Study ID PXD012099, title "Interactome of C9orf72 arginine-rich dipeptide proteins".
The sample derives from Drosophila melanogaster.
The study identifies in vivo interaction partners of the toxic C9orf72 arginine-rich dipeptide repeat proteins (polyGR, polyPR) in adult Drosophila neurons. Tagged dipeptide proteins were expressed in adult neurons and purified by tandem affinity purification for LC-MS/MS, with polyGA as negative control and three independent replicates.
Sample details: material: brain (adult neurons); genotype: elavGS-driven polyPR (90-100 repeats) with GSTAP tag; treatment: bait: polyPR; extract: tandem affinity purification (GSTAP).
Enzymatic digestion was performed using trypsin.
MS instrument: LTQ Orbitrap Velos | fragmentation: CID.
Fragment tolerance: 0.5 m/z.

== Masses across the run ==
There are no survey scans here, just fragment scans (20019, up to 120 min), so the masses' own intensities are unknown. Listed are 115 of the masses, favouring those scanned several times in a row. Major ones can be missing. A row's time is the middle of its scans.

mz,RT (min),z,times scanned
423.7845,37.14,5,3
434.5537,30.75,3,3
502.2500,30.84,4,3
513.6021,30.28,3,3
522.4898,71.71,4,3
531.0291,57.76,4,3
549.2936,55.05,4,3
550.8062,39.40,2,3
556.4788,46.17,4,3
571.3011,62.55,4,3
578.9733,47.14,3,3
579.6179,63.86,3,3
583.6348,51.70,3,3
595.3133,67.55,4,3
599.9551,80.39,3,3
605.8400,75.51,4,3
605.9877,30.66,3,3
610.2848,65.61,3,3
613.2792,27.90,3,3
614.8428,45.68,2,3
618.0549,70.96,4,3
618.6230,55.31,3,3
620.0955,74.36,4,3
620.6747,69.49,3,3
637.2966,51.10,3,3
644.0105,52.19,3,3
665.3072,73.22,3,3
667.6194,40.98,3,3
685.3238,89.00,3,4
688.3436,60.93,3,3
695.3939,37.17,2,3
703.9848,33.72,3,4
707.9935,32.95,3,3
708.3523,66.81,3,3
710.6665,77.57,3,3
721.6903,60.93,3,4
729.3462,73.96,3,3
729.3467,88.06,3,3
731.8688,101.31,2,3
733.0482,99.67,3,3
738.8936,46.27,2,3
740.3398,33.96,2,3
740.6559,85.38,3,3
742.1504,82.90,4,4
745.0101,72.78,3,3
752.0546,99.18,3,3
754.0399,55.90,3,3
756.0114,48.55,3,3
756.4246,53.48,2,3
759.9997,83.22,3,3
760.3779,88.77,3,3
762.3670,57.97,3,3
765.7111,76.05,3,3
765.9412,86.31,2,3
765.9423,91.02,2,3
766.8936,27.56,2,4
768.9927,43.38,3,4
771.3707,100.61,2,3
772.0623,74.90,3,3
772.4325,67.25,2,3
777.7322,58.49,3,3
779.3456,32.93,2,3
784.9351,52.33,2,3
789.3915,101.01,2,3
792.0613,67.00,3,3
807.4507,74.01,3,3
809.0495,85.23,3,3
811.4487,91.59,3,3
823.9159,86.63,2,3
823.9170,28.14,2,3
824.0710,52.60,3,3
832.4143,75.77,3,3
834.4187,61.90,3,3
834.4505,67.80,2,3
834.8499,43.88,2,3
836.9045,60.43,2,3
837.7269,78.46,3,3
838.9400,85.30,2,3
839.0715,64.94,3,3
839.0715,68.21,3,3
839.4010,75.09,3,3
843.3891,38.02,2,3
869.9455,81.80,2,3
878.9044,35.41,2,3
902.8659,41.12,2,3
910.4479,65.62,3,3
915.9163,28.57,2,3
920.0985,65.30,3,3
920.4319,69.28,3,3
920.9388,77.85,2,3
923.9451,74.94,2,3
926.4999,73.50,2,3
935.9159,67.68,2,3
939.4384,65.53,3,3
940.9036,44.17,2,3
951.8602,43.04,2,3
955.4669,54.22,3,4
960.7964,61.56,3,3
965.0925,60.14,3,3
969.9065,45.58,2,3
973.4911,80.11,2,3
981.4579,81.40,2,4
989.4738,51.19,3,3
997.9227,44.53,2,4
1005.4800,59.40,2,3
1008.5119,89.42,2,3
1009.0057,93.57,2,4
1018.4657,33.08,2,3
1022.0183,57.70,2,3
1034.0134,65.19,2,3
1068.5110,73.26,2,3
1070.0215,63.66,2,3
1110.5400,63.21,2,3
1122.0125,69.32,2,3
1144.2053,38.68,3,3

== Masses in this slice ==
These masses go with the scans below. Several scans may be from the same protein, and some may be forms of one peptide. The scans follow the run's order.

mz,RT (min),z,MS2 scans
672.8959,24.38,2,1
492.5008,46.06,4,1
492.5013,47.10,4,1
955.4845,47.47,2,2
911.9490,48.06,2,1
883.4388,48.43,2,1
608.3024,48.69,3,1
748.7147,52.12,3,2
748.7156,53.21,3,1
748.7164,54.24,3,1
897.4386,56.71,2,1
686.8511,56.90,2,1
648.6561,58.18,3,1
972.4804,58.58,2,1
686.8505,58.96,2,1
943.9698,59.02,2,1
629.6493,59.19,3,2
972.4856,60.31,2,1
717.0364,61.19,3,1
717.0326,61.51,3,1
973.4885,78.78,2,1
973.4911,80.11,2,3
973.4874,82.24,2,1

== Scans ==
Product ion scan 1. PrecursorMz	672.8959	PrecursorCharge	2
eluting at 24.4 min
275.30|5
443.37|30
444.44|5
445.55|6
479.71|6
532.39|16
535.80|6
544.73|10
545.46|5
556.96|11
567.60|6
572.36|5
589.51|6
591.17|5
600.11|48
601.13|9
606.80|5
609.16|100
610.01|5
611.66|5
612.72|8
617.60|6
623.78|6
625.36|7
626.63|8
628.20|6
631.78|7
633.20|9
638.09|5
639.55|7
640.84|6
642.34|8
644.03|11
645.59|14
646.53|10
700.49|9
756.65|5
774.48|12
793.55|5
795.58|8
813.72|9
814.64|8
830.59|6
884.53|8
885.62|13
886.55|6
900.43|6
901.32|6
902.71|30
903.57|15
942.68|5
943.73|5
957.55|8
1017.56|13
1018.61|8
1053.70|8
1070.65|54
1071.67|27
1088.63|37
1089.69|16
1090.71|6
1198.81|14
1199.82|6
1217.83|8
Candidate: KKADQEISGLKK
Confidence: 99%
Assigned peaks: 275.30 y2 +KK | 445.55 y4 +GL | 532.39 y5 +S | 645.59 y6 +I | 774.48 y7 +E | 902.71 y8 +Q | 1017.56 y9 +D | 1088.63 y10 +A | 609.16 y11^2 +K | 443.37 b4 | 700.49 b6 +QE | 813.72 b7 +I | 900.43 b8 +S | 957.55 b9 +G | 1070.65 b10 +L | 1198.81 b11 +K | 756.65 y7-H2O | 884.53 y8-H2O | 885.62 y8-NH3 | 795.58 b7-H2O | 1053.70 b10-NH3 | 600.11 b11^2 or y11-H2O^2 | 444.44 b4+i | 886.55 y8-NH3+i | 903.57 y8+i | 1018.61 y9+i | 1071.67 b10+i | 1089.69 y10+i

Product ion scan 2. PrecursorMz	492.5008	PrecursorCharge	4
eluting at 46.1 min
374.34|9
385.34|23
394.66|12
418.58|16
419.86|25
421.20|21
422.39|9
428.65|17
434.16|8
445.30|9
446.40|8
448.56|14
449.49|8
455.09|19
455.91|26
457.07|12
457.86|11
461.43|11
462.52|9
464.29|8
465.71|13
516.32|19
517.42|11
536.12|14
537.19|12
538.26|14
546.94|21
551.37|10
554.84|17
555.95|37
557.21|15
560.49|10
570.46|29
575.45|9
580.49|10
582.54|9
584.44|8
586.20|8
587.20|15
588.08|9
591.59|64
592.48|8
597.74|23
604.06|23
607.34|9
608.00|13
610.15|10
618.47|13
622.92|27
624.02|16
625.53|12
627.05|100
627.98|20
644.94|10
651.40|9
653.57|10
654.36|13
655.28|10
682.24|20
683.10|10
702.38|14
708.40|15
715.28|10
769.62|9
Candidate: [+57.0215]-TGEELQAAEDKINHLNK
Confidence: 35%
Not ruled out: TGEE[+57.0215]LQAAEDKINHLNK (confidence 20%); TGE[+57.0215]ELQAAEDKINHLNK (confidence 20%)
Localization is not certain.
Assigned peaks for the leading candidate: 374.34 y3 +LNK | 555.95 y9^2 | 591.59 y10^2 +A | 627.05 y11^2 +A | 587.20 b5 | 715.28 b6 +Q | 551.37 b10^2

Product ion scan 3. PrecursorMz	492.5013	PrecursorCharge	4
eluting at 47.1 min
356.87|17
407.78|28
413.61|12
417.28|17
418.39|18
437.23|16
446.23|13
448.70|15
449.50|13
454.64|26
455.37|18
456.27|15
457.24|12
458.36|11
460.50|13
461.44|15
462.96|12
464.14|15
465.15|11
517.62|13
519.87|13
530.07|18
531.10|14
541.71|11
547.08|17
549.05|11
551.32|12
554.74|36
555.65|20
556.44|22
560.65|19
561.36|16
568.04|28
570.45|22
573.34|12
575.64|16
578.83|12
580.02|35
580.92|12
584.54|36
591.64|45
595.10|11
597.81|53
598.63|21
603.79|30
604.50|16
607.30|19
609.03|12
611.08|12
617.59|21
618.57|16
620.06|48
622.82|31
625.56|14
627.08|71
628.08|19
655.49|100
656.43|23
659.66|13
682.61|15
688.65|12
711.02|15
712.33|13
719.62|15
Candidate: TGEELQAAEDKINH[+57.0215]LNK
Confidence: 35%
Not ruled out: TGEELQAAED[+57.0215]KINHLNK (confidence 30%)
Localization is not certain.
Assigned peaks for the leading candidate: 519.87 y8^2 | 584.54 y9^2 +E | 620.06 y10^2 +A | 655.49 y11^2 +A | 719.62 y12^2 +Q | 622.82 y16^3 | 417.28 b4

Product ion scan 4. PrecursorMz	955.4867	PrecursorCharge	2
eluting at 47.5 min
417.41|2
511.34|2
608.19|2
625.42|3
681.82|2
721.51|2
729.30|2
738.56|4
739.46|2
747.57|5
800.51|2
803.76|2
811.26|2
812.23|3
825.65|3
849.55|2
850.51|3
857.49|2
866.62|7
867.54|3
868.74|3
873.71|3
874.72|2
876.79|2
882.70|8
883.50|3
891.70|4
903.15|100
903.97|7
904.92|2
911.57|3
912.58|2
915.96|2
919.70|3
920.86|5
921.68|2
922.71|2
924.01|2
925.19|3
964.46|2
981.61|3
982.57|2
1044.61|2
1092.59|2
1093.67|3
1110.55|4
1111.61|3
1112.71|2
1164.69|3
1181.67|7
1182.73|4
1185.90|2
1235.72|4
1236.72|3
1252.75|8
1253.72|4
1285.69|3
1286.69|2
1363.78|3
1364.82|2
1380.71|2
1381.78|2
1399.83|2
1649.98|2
Candidate: TGEELQAAEDKINHLNK
Confidence: 99%
Assigned peaks: 511.34 y4 | 625.42 y5 +N | 738.56 y6 +I | 866.62 y7 +K | 981.61 y8 +D | 1181.67 y10 +AE | 1252.75 y11 +A | 747.57 y13^2 +LQ | 812.23 y14^2 +E | 800.51 b8 | 1044.61 b10 +ED | 1285.69 b12 +KI | 1399.83 b13 +N | 1649.98 b15 +HL | 882.70 b16^2 +N | 721.51 y6-NH3 | 849.55 y7-NH3 | 1092.59 y9-H2O | 1093.67 y9-NH3 | 1164.69 y10-NH3 | 1235.72 y11-NH3 | 1363.78 y12-NH3 | 911.57 b9-H2O | 739.46 y6+i | 867.54 y7+i | 982.57 y8+i | 1182.73 y10+i | 1236.72 y11-NH3+i | 1253.72 y11+i | 1286.69 b12+i | 1364.82 y12-NH3+i

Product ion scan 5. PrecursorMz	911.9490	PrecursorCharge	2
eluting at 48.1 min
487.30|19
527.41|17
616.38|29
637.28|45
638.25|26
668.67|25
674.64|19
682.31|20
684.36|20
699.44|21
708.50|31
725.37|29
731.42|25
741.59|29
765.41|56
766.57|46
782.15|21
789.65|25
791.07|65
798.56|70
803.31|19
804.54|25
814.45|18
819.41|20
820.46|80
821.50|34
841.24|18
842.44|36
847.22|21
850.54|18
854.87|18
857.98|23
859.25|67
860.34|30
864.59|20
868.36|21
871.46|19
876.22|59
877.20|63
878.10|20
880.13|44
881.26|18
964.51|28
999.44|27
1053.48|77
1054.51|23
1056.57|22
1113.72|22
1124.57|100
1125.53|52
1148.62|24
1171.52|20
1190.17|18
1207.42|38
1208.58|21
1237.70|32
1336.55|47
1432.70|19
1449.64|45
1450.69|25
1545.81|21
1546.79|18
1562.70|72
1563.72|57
Candidate: NLNDEIAH[+57.0215]QDELINK
Confidence: 90%
Assigned peaks: 487.30 y4 | 616.38 y5 +E | 731.42 y6 +D | 859.25 y7 +Q | 1053.48 y8 +H[+57.0215] | 527.41 y8^2 | 1124.57 y9 +A | 1237.70 y10 +I | 741.59 y12^2 +DE | 798.56 y13^2 +N | 854.87 y14^2 +L | 699.44 b6 | 964.51 b8 +AH[+57.0215] | 1207.42 b10 +QD | 1336.55 b11 +E | 1449.64 b12 +L | 725.37 b12^2 | 1562.70 b13 +I | 682.31 b6-NH3 | 1432.70 b12-NH3 | 860.34 y7+i | 1054.51 y8+i | 1125.53 y9+i | 1208.58 b10+i | 1450.69 b12+i | 1563.72 b13+i

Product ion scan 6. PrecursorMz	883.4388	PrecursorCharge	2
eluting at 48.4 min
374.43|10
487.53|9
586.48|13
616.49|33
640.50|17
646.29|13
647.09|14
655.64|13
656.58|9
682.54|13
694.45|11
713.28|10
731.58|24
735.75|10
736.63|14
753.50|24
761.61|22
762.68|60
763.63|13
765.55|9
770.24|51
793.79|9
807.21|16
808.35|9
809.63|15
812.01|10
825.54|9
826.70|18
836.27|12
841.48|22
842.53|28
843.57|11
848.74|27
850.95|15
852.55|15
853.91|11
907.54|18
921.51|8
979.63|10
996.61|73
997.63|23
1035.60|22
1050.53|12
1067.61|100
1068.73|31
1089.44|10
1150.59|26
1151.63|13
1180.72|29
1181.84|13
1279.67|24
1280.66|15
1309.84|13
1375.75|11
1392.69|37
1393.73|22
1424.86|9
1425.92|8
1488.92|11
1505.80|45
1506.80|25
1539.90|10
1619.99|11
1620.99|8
Compared with scan 5, the neutral mass is about 57.02 Da lighter. Shared peaks include scan 5's y4, y5 and y6. Moved by the same mass: scan 5's b8 to 907.54, b10 to 1150.59, b11 to 1279.67, b12 to 1392.69, b13 to 1505.80.
Candidate: NLNDEIAHQDELINK
Confidence: 99%
Assigned peaks: 374.43 y3 +INK | 487.53 y4 +L | 616.49 y5 +E | 731.58 y6 +D | 996.61 y8 +HQ | 1067.61 y9 +A | 1180.72 y10 +I | 1309.84 y11 +E | 655.64 y11^2 | 1424.86 y12 +D | 770.24 y13^2 +N | 826.70 y14^2 +L | 907.54 b8 | 1035.60 b9 +Q | 1150.59 b10 +D | 1279.67 b11 +E | 640.50 b11^2 | 1392.69 b12 +L | 1505.80 b13 +I | 1619.99 b14 +N | 841.48 y7-H2O | 842.53 y7-NH3 | 1375.75 b12-NH3 | 753.50 b7-NH3 or b13^2 | 843.57 y7-NH3+i | 997.63 y8+i | 1068.73 y9+i | 1151.63 b10+i | 1181.84 y10+i | 1280.66 b11+i | 1393.73 b12+i | 1425.92 y12+i | 1506.80 b13+i | 1620.99 b14+i

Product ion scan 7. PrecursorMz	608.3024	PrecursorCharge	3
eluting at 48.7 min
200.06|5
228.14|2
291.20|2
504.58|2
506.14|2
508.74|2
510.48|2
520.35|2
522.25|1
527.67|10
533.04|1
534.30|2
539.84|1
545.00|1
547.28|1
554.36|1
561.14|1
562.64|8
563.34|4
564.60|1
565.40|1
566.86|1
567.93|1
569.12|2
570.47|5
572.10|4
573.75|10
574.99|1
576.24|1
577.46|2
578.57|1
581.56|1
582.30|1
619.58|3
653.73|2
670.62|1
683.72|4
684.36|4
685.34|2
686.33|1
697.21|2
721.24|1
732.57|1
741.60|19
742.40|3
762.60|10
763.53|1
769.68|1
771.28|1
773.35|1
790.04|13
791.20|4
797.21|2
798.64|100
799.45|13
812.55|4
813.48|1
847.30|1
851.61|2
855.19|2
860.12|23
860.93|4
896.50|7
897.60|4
Candidate: unassigned

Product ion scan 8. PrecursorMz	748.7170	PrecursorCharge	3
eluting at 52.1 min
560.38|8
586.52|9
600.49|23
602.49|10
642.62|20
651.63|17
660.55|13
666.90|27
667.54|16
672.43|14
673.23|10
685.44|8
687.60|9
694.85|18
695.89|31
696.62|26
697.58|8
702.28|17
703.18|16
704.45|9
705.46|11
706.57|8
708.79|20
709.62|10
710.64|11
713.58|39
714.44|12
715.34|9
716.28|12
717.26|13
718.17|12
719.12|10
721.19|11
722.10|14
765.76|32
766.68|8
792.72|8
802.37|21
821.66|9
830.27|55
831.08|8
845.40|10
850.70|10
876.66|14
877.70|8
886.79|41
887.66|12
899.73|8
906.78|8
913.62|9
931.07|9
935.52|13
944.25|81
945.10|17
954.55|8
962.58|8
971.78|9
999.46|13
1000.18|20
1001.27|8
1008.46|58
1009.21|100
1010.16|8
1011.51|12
Candidate: DIEDLELNVQKAE[+57.0215]QDKATK
Confidence: 45%
Not ruled out: DIEDLELNVQKAEQD[+57.0215]KATK (confidence 15%); DIEDLELNVQK[+57.0215]AEQDKATK (confidence 5%)
Localization is not certain.
Assigned peaks for the leading candidate: 602.49 y10^2 | 765.76 y13^2 +LNV | 830.27 y14^2 +E | 886.79 y15^2 +L | 944.25 y16^2 +D | 1008.46 y17^2 +E | 899.73 b15^2 | 954.55 b16-H2O^2

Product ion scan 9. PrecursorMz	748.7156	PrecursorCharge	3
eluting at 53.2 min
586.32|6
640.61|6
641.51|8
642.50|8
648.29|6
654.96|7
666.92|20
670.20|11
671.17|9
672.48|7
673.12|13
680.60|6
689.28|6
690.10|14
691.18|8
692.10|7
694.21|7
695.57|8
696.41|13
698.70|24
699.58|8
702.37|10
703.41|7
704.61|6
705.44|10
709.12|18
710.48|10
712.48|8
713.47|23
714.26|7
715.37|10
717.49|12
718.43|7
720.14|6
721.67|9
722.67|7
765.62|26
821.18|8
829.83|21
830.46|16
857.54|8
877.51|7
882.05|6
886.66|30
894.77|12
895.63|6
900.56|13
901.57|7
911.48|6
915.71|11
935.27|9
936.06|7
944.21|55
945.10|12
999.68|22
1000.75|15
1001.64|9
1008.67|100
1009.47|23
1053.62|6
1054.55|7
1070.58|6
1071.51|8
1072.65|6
Candidate: DIEDLELNVQKAE[+57.0215]QDKATK
Confidence: 25%
Not ruled out: DIEDLELNVQK[+57.0215]AEQDKATK (confidence 5%)
Localization is not certain.
Assigned peaks for the leading candidate: 709.12 y12^2 | 765.62 y13^2 +L | 886.66 y15^2 +LE | 944.21 y16^2 +D | 1008.67 y17^2 +E | 586.32 b5 | 715.37 b6 +E

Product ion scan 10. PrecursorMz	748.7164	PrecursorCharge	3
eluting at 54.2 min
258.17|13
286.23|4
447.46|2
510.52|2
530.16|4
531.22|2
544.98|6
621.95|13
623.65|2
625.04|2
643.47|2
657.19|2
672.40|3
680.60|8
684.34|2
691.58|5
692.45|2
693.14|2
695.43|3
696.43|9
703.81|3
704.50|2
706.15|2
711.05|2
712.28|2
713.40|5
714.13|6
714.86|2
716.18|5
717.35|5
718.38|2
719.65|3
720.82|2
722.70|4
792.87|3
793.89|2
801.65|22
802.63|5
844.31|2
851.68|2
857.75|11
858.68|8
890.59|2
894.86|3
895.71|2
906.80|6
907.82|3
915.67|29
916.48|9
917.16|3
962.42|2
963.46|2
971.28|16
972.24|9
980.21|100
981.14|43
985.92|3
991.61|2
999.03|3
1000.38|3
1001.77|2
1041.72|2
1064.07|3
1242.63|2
Candidate: [+57.0215]-DIEDLELNVQKAEQDKATK
Confidence: 40%
Not ruled out: D[+57.0215]IEDLELNVQKAEQDKATK (confidence 35%)
Localization is not certain.
Assigned peaks for the leading candidate: 447.46 y4 | 680.60 y12^2 | 801.65 y14^2 +EL | 857.75 y15^2 +L | 915.67 y16^2 +D | 980.21 y17^2 +E | 286.23 b2 +[+57.0215]-DI | 530.16 b4 +ED | 713.40 b12^2 | 963.46 b16^2 | 999.03 b17^2 +A | 672.40 y6-H2O | 258.17 a2 | 971.28 y17-H2O^2 or a8 | 531.22 b4+i

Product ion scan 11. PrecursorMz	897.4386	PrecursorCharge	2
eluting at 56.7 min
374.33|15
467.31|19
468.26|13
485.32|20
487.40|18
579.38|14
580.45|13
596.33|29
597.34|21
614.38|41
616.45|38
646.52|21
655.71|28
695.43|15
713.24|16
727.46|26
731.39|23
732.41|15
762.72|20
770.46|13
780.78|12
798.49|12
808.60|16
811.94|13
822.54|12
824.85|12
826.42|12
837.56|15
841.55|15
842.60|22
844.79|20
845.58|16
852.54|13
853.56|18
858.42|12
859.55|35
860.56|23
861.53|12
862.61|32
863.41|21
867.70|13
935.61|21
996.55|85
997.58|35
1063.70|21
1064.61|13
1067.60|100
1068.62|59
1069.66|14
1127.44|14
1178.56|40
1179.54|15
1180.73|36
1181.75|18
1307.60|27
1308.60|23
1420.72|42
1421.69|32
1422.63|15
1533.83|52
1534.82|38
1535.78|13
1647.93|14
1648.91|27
Relative to scan 6, the neutral mass is about 28.00 Da heavier. The peaks in common include scan 6's y4, y5, y6, y8, y9, y10, y11^2 and y14^2. Shifted by that mass: that scan's b8 to 935.61, b9 to 1063.70, b10 to 1178.56, b11 to 1307.60, b12 to 1420.72.
Candidate: [+27.9949]-NLNDEIAHQDELINK
Confidence: 90%
Assigned peaks: 374.33 y3 +INK | 487.40 y4 +L | 616.45 y5 +E | 731.39 y6 +D | 859.55 y7 +Q | 996.55 y8 +H | 1067.60 y9 +A | 1180.73 y10 +I | 655.71 y11^2 +E | 826.42 y14^2 +LND | 485.32 b4 | 614.38 b5 +E | 727.46 b6 +I | 798.49 b7 +A | 935.61 b8 +H | 1063.70 b9 +Q | 1178.56 b10 +D | 1307.60 b11 +E | 1420.72 b12 +L | 1533.83 b13 +I | 1647.93 b14 +N | 841.55 y7-H2O | 467.31 b4-H2O | 596.33 b5-H2O | 860.56 y7+i | 997.58 y8+i | 1064.61 b9+i | 1068.62 y9+i | 1179.54 b10+i | 1181.75 y10+i | 1308.60 b11+i | 1421.69 b12+i | 1534.82 b13+i

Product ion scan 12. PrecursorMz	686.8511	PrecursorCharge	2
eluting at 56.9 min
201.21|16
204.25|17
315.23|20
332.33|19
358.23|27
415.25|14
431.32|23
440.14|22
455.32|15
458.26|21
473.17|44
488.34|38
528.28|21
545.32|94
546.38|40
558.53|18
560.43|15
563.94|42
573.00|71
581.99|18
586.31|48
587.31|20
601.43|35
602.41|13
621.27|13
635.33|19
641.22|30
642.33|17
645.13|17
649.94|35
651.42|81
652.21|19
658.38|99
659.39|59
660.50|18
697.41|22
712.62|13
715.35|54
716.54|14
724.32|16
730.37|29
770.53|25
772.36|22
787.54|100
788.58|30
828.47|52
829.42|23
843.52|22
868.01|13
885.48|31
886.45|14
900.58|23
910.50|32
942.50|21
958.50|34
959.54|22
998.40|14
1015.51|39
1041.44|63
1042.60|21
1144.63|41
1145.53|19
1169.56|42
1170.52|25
Candidate: unassigned

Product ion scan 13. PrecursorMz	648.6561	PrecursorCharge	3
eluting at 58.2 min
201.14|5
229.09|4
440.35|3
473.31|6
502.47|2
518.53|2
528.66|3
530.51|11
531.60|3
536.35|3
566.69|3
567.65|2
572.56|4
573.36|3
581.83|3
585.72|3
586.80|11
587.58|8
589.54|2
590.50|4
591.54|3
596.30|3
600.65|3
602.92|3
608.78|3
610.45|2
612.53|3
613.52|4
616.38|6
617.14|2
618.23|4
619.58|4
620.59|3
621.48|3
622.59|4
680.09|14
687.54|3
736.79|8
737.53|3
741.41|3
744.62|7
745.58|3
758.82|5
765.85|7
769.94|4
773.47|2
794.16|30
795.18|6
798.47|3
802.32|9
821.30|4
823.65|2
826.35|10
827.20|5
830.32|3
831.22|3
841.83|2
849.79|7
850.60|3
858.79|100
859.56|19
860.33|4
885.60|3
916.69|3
Candidate: DIEDLE[+57.0215]LNVQKAEQDK
Confidence: 80%
Not ruled out: DIED[+57.0215]LELNVQKAEQDK (confidence 5%)
Localization is not certain.
Assigned peaks for the leading candidate: 530.51 y9^2 | 586.80 y10^2 +L | 680.09 y11^2 +E[+57.0215] | 736.79 y12^2 +L | 794.16 y13^2 +D | 858.79 y14^2 +E | 229.09 b2 +DI | 201.14 a2

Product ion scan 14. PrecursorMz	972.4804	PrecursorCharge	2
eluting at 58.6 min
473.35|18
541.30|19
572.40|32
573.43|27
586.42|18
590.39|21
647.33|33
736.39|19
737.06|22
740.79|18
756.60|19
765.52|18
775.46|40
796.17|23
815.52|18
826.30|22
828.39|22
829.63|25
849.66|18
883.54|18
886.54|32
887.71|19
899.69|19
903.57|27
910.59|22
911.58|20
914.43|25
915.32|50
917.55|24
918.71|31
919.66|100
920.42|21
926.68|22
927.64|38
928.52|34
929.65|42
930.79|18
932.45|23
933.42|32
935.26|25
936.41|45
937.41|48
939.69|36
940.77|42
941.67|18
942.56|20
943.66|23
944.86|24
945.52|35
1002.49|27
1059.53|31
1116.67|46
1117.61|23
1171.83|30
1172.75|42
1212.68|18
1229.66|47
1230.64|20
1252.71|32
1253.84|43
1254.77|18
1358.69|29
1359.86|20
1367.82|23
Candidate: DIEDLELNVQKAE[+57.0215]QDK
Confidence: 35%
Not ruled out: DIEDLELNVQKAEQD[+57.0215]K (confidence 30%); DIEDLELNVQK[+57.0215]AEQDK (confidence 5%)
Localization is not certain.
Assigned peaks for the leading candidate: 647.33 y5 | 775.46 y6 +K | 903.57 y7 +Q | 1002.49 y8 +V | 1116.67 y9 +N | 1229.66 y10 +L | 1358.69 y11 +E | 736.39 y12^2 +L | 915.32 y15^2 +IED | 473.35 b4 | 586.42 b5 +L | 828.39 b7 +EL | 942.56 b8 +N | 1212.68 y10-NH3 | 914.43 a8 | 1117.61 y9+i | 1230.64 y10+i | 1359.86 y11+i

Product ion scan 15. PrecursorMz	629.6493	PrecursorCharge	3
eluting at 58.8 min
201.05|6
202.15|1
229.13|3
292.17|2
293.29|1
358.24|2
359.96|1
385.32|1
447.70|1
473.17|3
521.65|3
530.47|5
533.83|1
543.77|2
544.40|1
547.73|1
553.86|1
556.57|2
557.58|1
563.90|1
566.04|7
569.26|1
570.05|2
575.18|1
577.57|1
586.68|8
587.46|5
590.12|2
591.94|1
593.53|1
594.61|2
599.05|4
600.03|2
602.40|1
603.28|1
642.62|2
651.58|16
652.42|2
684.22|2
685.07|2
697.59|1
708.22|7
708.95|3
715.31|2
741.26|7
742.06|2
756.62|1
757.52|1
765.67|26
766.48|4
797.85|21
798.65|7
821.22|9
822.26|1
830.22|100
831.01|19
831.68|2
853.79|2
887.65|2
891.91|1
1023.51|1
Candidate: DIEDLELNVQKAEQDK
Confidence: 99%
Assigned peaks: 590.12 y5 | 530.47 y9^2 | 586.68 y10^2 +L | 651.58 y11^2 +E | 708.22 y12^2 +L | 765.67 y13^2 +D | 830.22 y14^2 +E | 229.13 b2 +DI | 685.07 b12^2 | 821.22 y14-H2O^2 | 201.05 a2

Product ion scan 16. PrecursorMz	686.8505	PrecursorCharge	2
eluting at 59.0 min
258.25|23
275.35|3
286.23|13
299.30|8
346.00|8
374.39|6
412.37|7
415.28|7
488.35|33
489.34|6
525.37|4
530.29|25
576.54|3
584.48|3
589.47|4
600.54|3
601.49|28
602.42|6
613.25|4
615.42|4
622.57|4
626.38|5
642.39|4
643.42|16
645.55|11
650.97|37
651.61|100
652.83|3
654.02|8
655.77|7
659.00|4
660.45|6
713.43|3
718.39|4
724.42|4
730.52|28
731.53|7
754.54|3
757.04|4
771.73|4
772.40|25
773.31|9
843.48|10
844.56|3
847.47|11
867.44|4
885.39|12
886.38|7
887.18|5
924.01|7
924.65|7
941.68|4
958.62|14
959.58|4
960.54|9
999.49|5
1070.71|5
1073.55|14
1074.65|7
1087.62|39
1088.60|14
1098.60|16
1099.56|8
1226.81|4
Candidate: [+57.0215]-DIEDLELNVQK
Confidence: 65%
Not ruled out: D[+57.0215]IEDLELNVQK (confidence 25%)
Localization is not certain.
Assigned peaks for the leading candidate: 275.35 y2 +QK | 374.39 y3 +V | 488.35 y4 +N | 601.49 y5 +L | 730.52 y6 +E | 843.48 y7 +L | 958.62 y8 +D | 1087.62 y9 +E | 286.23 b2 +[+57.0215]-DI | 415.28 b3 +E | 530.29 b4 +D | 643.42 b5 +L | 772.40 b6 +E | 885.39 b7 +L | 999.49 b8 +N | 1098.60 b9 +V | 584.48 y5-NH3 | 713.43 y6-NH3 | 867.44 b7-H2O | 258.25 a2 or y2-NH3 | 489.34 y4+i | 602.42 y5+i | 731.53 y6+i | 773.31 b6+i | 844.56 y7+i | 886.38 b7+i | 959.58 y8+i | 1088.60 y9+i | 1099.56 b9+i

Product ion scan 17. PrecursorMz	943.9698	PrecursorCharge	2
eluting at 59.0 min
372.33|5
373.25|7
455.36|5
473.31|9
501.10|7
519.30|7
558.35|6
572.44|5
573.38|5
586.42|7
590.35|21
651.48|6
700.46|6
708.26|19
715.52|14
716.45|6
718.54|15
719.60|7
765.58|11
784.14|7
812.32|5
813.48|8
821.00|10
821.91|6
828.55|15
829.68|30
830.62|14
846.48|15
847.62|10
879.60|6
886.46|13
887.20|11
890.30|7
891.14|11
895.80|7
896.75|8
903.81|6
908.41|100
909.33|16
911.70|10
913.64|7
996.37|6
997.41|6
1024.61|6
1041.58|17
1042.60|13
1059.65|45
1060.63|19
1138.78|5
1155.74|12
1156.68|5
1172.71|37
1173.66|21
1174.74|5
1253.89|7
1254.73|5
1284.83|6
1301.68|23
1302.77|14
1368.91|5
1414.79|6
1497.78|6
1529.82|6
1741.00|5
The same neutral mass as scan 15, at another charge and at about the same time. Shared peaks include that scan's y5, y11^2, y12^2 and y13^2.
Candidate: DIEDLELNVQKAEQDK
Confidence: 99%
Assigned peaks: 519.30 y4 | 590.35 y5 +A | 718.54 y6 +K | 846.48 y7 +Q | 1059.65 y9 +NV | 1172.71 y10 +L | 1301.68 y11 +E | 651.48 y11^2 | 1414.79 y12 +L | 708.26 y12^2 | 1529.82 y13 +D | 765.58 y13^2 | 886.46 y15^2 +IE | 473.31 b4 | 586.42 b5 +L | 715.52 b6 +E | 1041.58 b9 +LNV | 1368.91 b12 +QKA | 1497.78 b13 +E | 813.48 b14^2 +Q | 1741.00 b15 +D | 372.33 y3-H2O | 373.25 y3-NH3 | 572.44 y5-H2O | 573.38 y5-NH3 | 700.46 y6-H2O | 1155.74 y10-NH3 | 1284.83 y11-NH3 | 821.00 y14-H2O^2 | 455.36 b4-H2O | 1024.61 b9-NH3 | 558.35 a5 | 828.55 b7 or y7-H2O | 716.45 b6+i | 719.60 y6+i | 847.62 y7+i | 1060.63 y9+i | 1156.68 y10-NH3+i | 1173.66 y10+i | 1302.77 y11+i

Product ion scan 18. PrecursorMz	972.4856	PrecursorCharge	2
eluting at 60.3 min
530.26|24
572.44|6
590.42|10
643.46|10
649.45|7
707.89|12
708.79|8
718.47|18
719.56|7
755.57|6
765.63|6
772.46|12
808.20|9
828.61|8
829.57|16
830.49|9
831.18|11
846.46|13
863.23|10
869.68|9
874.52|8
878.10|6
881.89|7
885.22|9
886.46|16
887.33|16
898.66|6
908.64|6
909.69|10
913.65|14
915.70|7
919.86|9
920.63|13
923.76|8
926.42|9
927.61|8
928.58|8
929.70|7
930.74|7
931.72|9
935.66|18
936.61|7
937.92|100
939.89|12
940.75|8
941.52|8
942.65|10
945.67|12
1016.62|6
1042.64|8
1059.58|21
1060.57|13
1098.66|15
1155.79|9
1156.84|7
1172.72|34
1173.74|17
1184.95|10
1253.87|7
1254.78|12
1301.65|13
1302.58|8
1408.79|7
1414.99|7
Against scan 15, the neutral mass is about 57.03 Da heavier. The peaks in common include that scan's y5, y12^2 and y13^2.
Candidate: [+57.0215]-DIEDLELNVQKAEQDK
Confidence: 75%
Not ruled out: D[+57.0215]IEDLELNVQKAEQDK (confidence 10%)
Localization is not certain.
Assigned peaks for the leading candidate: 590.42 y5 | 718.47 y6 +K | 846.46 y7 +Q | 945.67 y8 +V | 1059.58 y9 +N | 1172.72 y10 +L | 1301.65 y11 +E | 1414.99 y12 +L | 707.89 y12^2 | 765.63 y13^2 +D | 886.46 y15^2 +IE | 530.26 b4 | 643.46 b5 +L | 772.46 b6 +E | 1098.66 b9 +LNV | 572.44 y5-H2O | 828.61 y7-H2O | 1042.64 y9-NH3 | 1408.79 b12-NH3 | 719.56 y6+i | 1060.57 y9+i | 1173.74 y10+i | 1302.58 y11+i

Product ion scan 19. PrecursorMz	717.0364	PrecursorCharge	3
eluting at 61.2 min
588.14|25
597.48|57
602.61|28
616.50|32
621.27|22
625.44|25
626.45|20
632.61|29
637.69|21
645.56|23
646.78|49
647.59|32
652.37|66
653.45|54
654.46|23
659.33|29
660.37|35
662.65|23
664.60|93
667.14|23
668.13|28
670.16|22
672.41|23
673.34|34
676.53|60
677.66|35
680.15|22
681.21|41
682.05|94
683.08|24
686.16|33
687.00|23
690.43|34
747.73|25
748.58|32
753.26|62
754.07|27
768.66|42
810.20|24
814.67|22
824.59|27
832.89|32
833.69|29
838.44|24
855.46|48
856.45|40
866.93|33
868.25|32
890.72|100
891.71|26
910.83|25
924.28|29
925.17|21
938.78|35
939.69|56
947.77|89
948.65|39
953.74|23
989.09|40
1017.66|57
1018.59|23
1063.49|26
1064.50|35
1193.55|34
Candidate: [+27.9949]-NLNDEIAHQDELINKLNK
Confidence: 55%
Assigned peaks: 616.50 y5 | 676.53 y11^2 | 768.66 y13^2 +IA | 832.89 y14^2 +E | 890.72 y15^2 +D | 947.77 y16^2 +N | 1063.49 b9

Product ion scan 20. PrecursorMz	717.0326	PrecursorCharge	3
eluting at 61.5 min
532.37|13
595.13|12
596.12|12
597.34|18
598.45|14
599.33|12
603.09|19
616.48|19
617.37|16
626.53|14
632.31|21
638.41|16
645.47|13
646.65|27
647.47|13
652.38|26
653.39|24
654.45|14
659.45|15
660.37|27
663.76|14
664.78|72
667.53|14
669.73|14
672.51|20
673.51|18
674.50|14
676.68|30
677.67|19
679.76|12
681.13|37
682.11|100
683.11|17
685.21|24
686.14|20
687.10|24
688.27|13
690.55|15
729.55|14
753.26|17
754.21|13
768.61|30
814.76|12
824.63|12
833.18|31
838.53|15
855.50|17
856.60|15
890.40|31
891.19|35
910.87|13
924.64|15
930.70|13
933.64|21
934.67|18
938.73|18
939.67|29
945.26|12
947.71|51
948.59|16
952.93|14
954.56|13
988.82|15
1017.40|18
Candidate: [+27.9949]-NLNDEIAHQDELINKLNK
Confidence: 65%
Assigned peaks: 616.48 y5 | 729.55 y6 +I | 676.68 y11^2 | 768.61 y13^2 +IA | 833.18 y14^2 +E | 890.40 y15^2 +D | 947.71 y16^2 +N | 532.37 b9^2 | 945.26 b16^2

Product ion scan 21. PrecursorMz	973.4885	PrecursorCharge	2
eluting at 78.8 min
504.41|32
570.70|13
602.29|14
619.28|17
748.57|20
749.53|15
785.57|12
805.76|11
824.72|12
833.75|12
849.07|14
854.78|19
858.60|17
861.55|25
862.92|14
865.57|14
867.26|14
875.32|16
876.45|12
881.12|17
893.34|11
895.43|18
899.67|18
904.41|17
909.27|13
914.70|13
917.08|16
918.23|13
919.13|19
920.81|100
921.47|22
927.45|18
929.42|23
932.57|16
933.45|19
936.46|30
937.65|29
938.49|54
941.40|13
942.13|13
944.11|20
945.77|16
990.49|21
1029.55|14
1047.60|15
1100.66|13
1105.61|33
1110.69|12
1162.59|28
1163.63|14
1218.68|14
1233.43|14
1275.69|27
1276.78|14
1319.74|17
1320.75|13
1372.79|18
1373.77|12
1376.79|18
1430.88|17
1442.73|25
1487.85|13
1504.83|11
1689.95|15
Candidate: AKLEQTLDELE[+57.0215]DSLER
Confidence: 25%
Not ruled out: AKLEQTLDE[+57.0215]LEDSLER (confidence 25%); [+57.0215]-AKLEQTLDELEDSLER (confidence 15%); AKLEQTLD[+57.0215]ELEDSLER (confidence 5%)
Localization is not certain.
Assigned peaks for the leading candidate: 504.41 y4 | 619.28 y5 +D | 1047.60 y8 +ELE[+57.0215] | 1162.59 y9 +D | 1275.69 y10 +L | 1376.79 y11 +T | 1504.83 y12 +Q | 899.67 b8 | 1442.73 b12 | 602.29 y5-NH3 | 1029.55 y8-H2O | 1487.85 y12-NH3 | 1163.63 y9+i | 1276.78 y10+i

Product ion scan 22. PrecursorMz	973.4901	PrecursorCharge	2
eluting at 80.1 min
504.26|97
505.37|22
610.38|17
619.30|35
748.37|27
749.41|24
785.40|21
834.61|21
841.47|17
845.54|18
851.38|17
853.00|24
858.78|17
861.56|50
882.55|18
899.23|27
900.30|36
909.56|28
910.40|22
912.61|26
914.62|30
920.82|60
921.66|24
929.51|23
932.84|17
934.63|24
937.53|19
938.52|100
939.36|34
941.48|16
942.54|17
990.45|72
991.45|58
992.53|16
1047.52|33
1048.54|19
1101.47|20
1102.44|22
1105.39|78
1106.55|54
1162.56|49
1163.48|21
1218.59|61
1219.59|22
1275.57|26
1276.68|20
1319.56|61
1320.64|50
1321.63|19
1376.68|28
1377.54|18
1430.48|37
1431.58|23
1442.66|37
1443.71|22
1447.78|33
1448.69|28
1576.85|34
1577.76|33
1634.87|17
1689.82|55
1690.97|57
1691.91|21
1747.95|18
Candidate: unidentified

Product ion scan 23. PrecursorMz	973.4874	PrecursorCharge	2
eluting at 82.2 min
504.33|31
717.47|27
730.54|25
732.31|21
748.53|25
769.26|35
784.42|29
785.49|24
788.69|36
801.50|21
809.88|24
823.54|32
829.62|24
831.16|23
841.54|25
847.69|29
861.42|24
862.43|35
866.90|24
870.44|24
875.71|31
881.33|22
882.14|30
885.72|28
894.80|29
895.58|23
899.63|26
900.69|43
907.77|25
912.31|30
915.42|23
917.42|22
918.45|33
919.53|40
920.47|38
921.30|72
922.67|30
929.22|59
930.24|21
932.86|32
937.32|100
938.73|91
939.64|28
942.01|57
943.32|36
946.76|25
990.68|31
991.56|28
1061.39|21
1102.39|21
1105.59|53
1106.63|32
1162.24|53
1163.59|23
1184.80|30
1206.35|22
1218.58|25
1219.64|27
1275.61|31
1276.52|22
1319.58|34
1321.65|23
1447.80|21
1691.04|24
Candidate: none found

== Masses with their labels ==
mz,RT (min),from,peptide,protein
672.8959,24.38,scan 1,KKADQEISGLKK,Mhc
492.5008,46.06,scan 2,[+57.0215]-TGEELQAAEDKINHLNK (only a guess),"Mhc, if the peptide is right"
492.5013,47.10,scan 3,TGEELQAAEDKINH[+57.0215]LNK (only a guess),"Mhc, if the peptide is right"
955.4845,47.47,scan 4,TGEELQAAEDKINHLNK,Mhc
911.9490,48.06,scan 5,NLNDEIAH[+57.0215]QDELINK,Mhc
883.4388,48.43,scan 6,NLNDEIAHQDELINK,Mhc
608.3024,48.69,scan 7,unknown,-
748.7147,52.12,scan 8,DIEDLELNVQKAE[+57.0215]QDKATK (only a guess),"Mhc, if the peptide is right"
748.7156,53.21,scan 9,DIEDLELNVQKAE[+57.0215]QDKATK (only a guess),"Mhc, if the peptide is right"
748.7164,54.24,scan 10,[+57.0215]-DIEDLELNVQKAEQDKATK (only a guess),"Mhc, if the peptide is right"
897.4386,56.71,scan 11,[+27.9949]-NLNDEIAHQDELINK,Mhc
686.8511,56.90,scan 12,unknown,-
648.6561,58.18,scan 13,DIEDLE[+57.0215]LNVQKAEQDK (site uncertain),Mhc
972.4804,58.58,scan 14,DIEDLELNVQKAE[+57.0215]QDK (only a guess),"Mhc, if the peptide is right"
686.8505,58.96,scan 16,[+57.0215]-DIEDLELNVQK (site uncertain),Mhc
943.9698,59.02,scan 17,DIEDLELNVQKAEQDK,Mhc
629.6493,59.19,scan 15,DIEDLELNVQKAEQDK,Mhc
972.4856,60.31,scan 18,[+57.0215]-DIEDLELNVQKAEQDK (site uncertain),Mhc
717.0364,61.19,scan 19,[+27.9949]-NLNDEIAHQDELINKLNK (uncertain),"Mhc, if the peptide is right"
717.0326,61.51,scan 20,[+27.9949]-NLNDEIAHQDELINKLNK (uncertain),"Mhc, if the peptide is right"
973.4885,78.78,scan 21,AKLEQTLDELE[+57.0215]DSLER (only a guess),"Mhc, if the peptide is right"
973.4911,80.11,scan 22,unknown,-
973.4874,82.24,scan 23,unknown,-

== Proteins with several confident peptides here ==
- Scans 1, 4, 5, 6, 11, 13, 15, 16, 17 and 18: 5 peptides of Myosin heavy chain, muscle (Mhc, P05661). These scans cover residues 940-967, 976-990 and 1005-1021 of its 1962 residues. Scans 2, 3, 8, 9, 10, 14, 19, 20 and 21 may belong here too.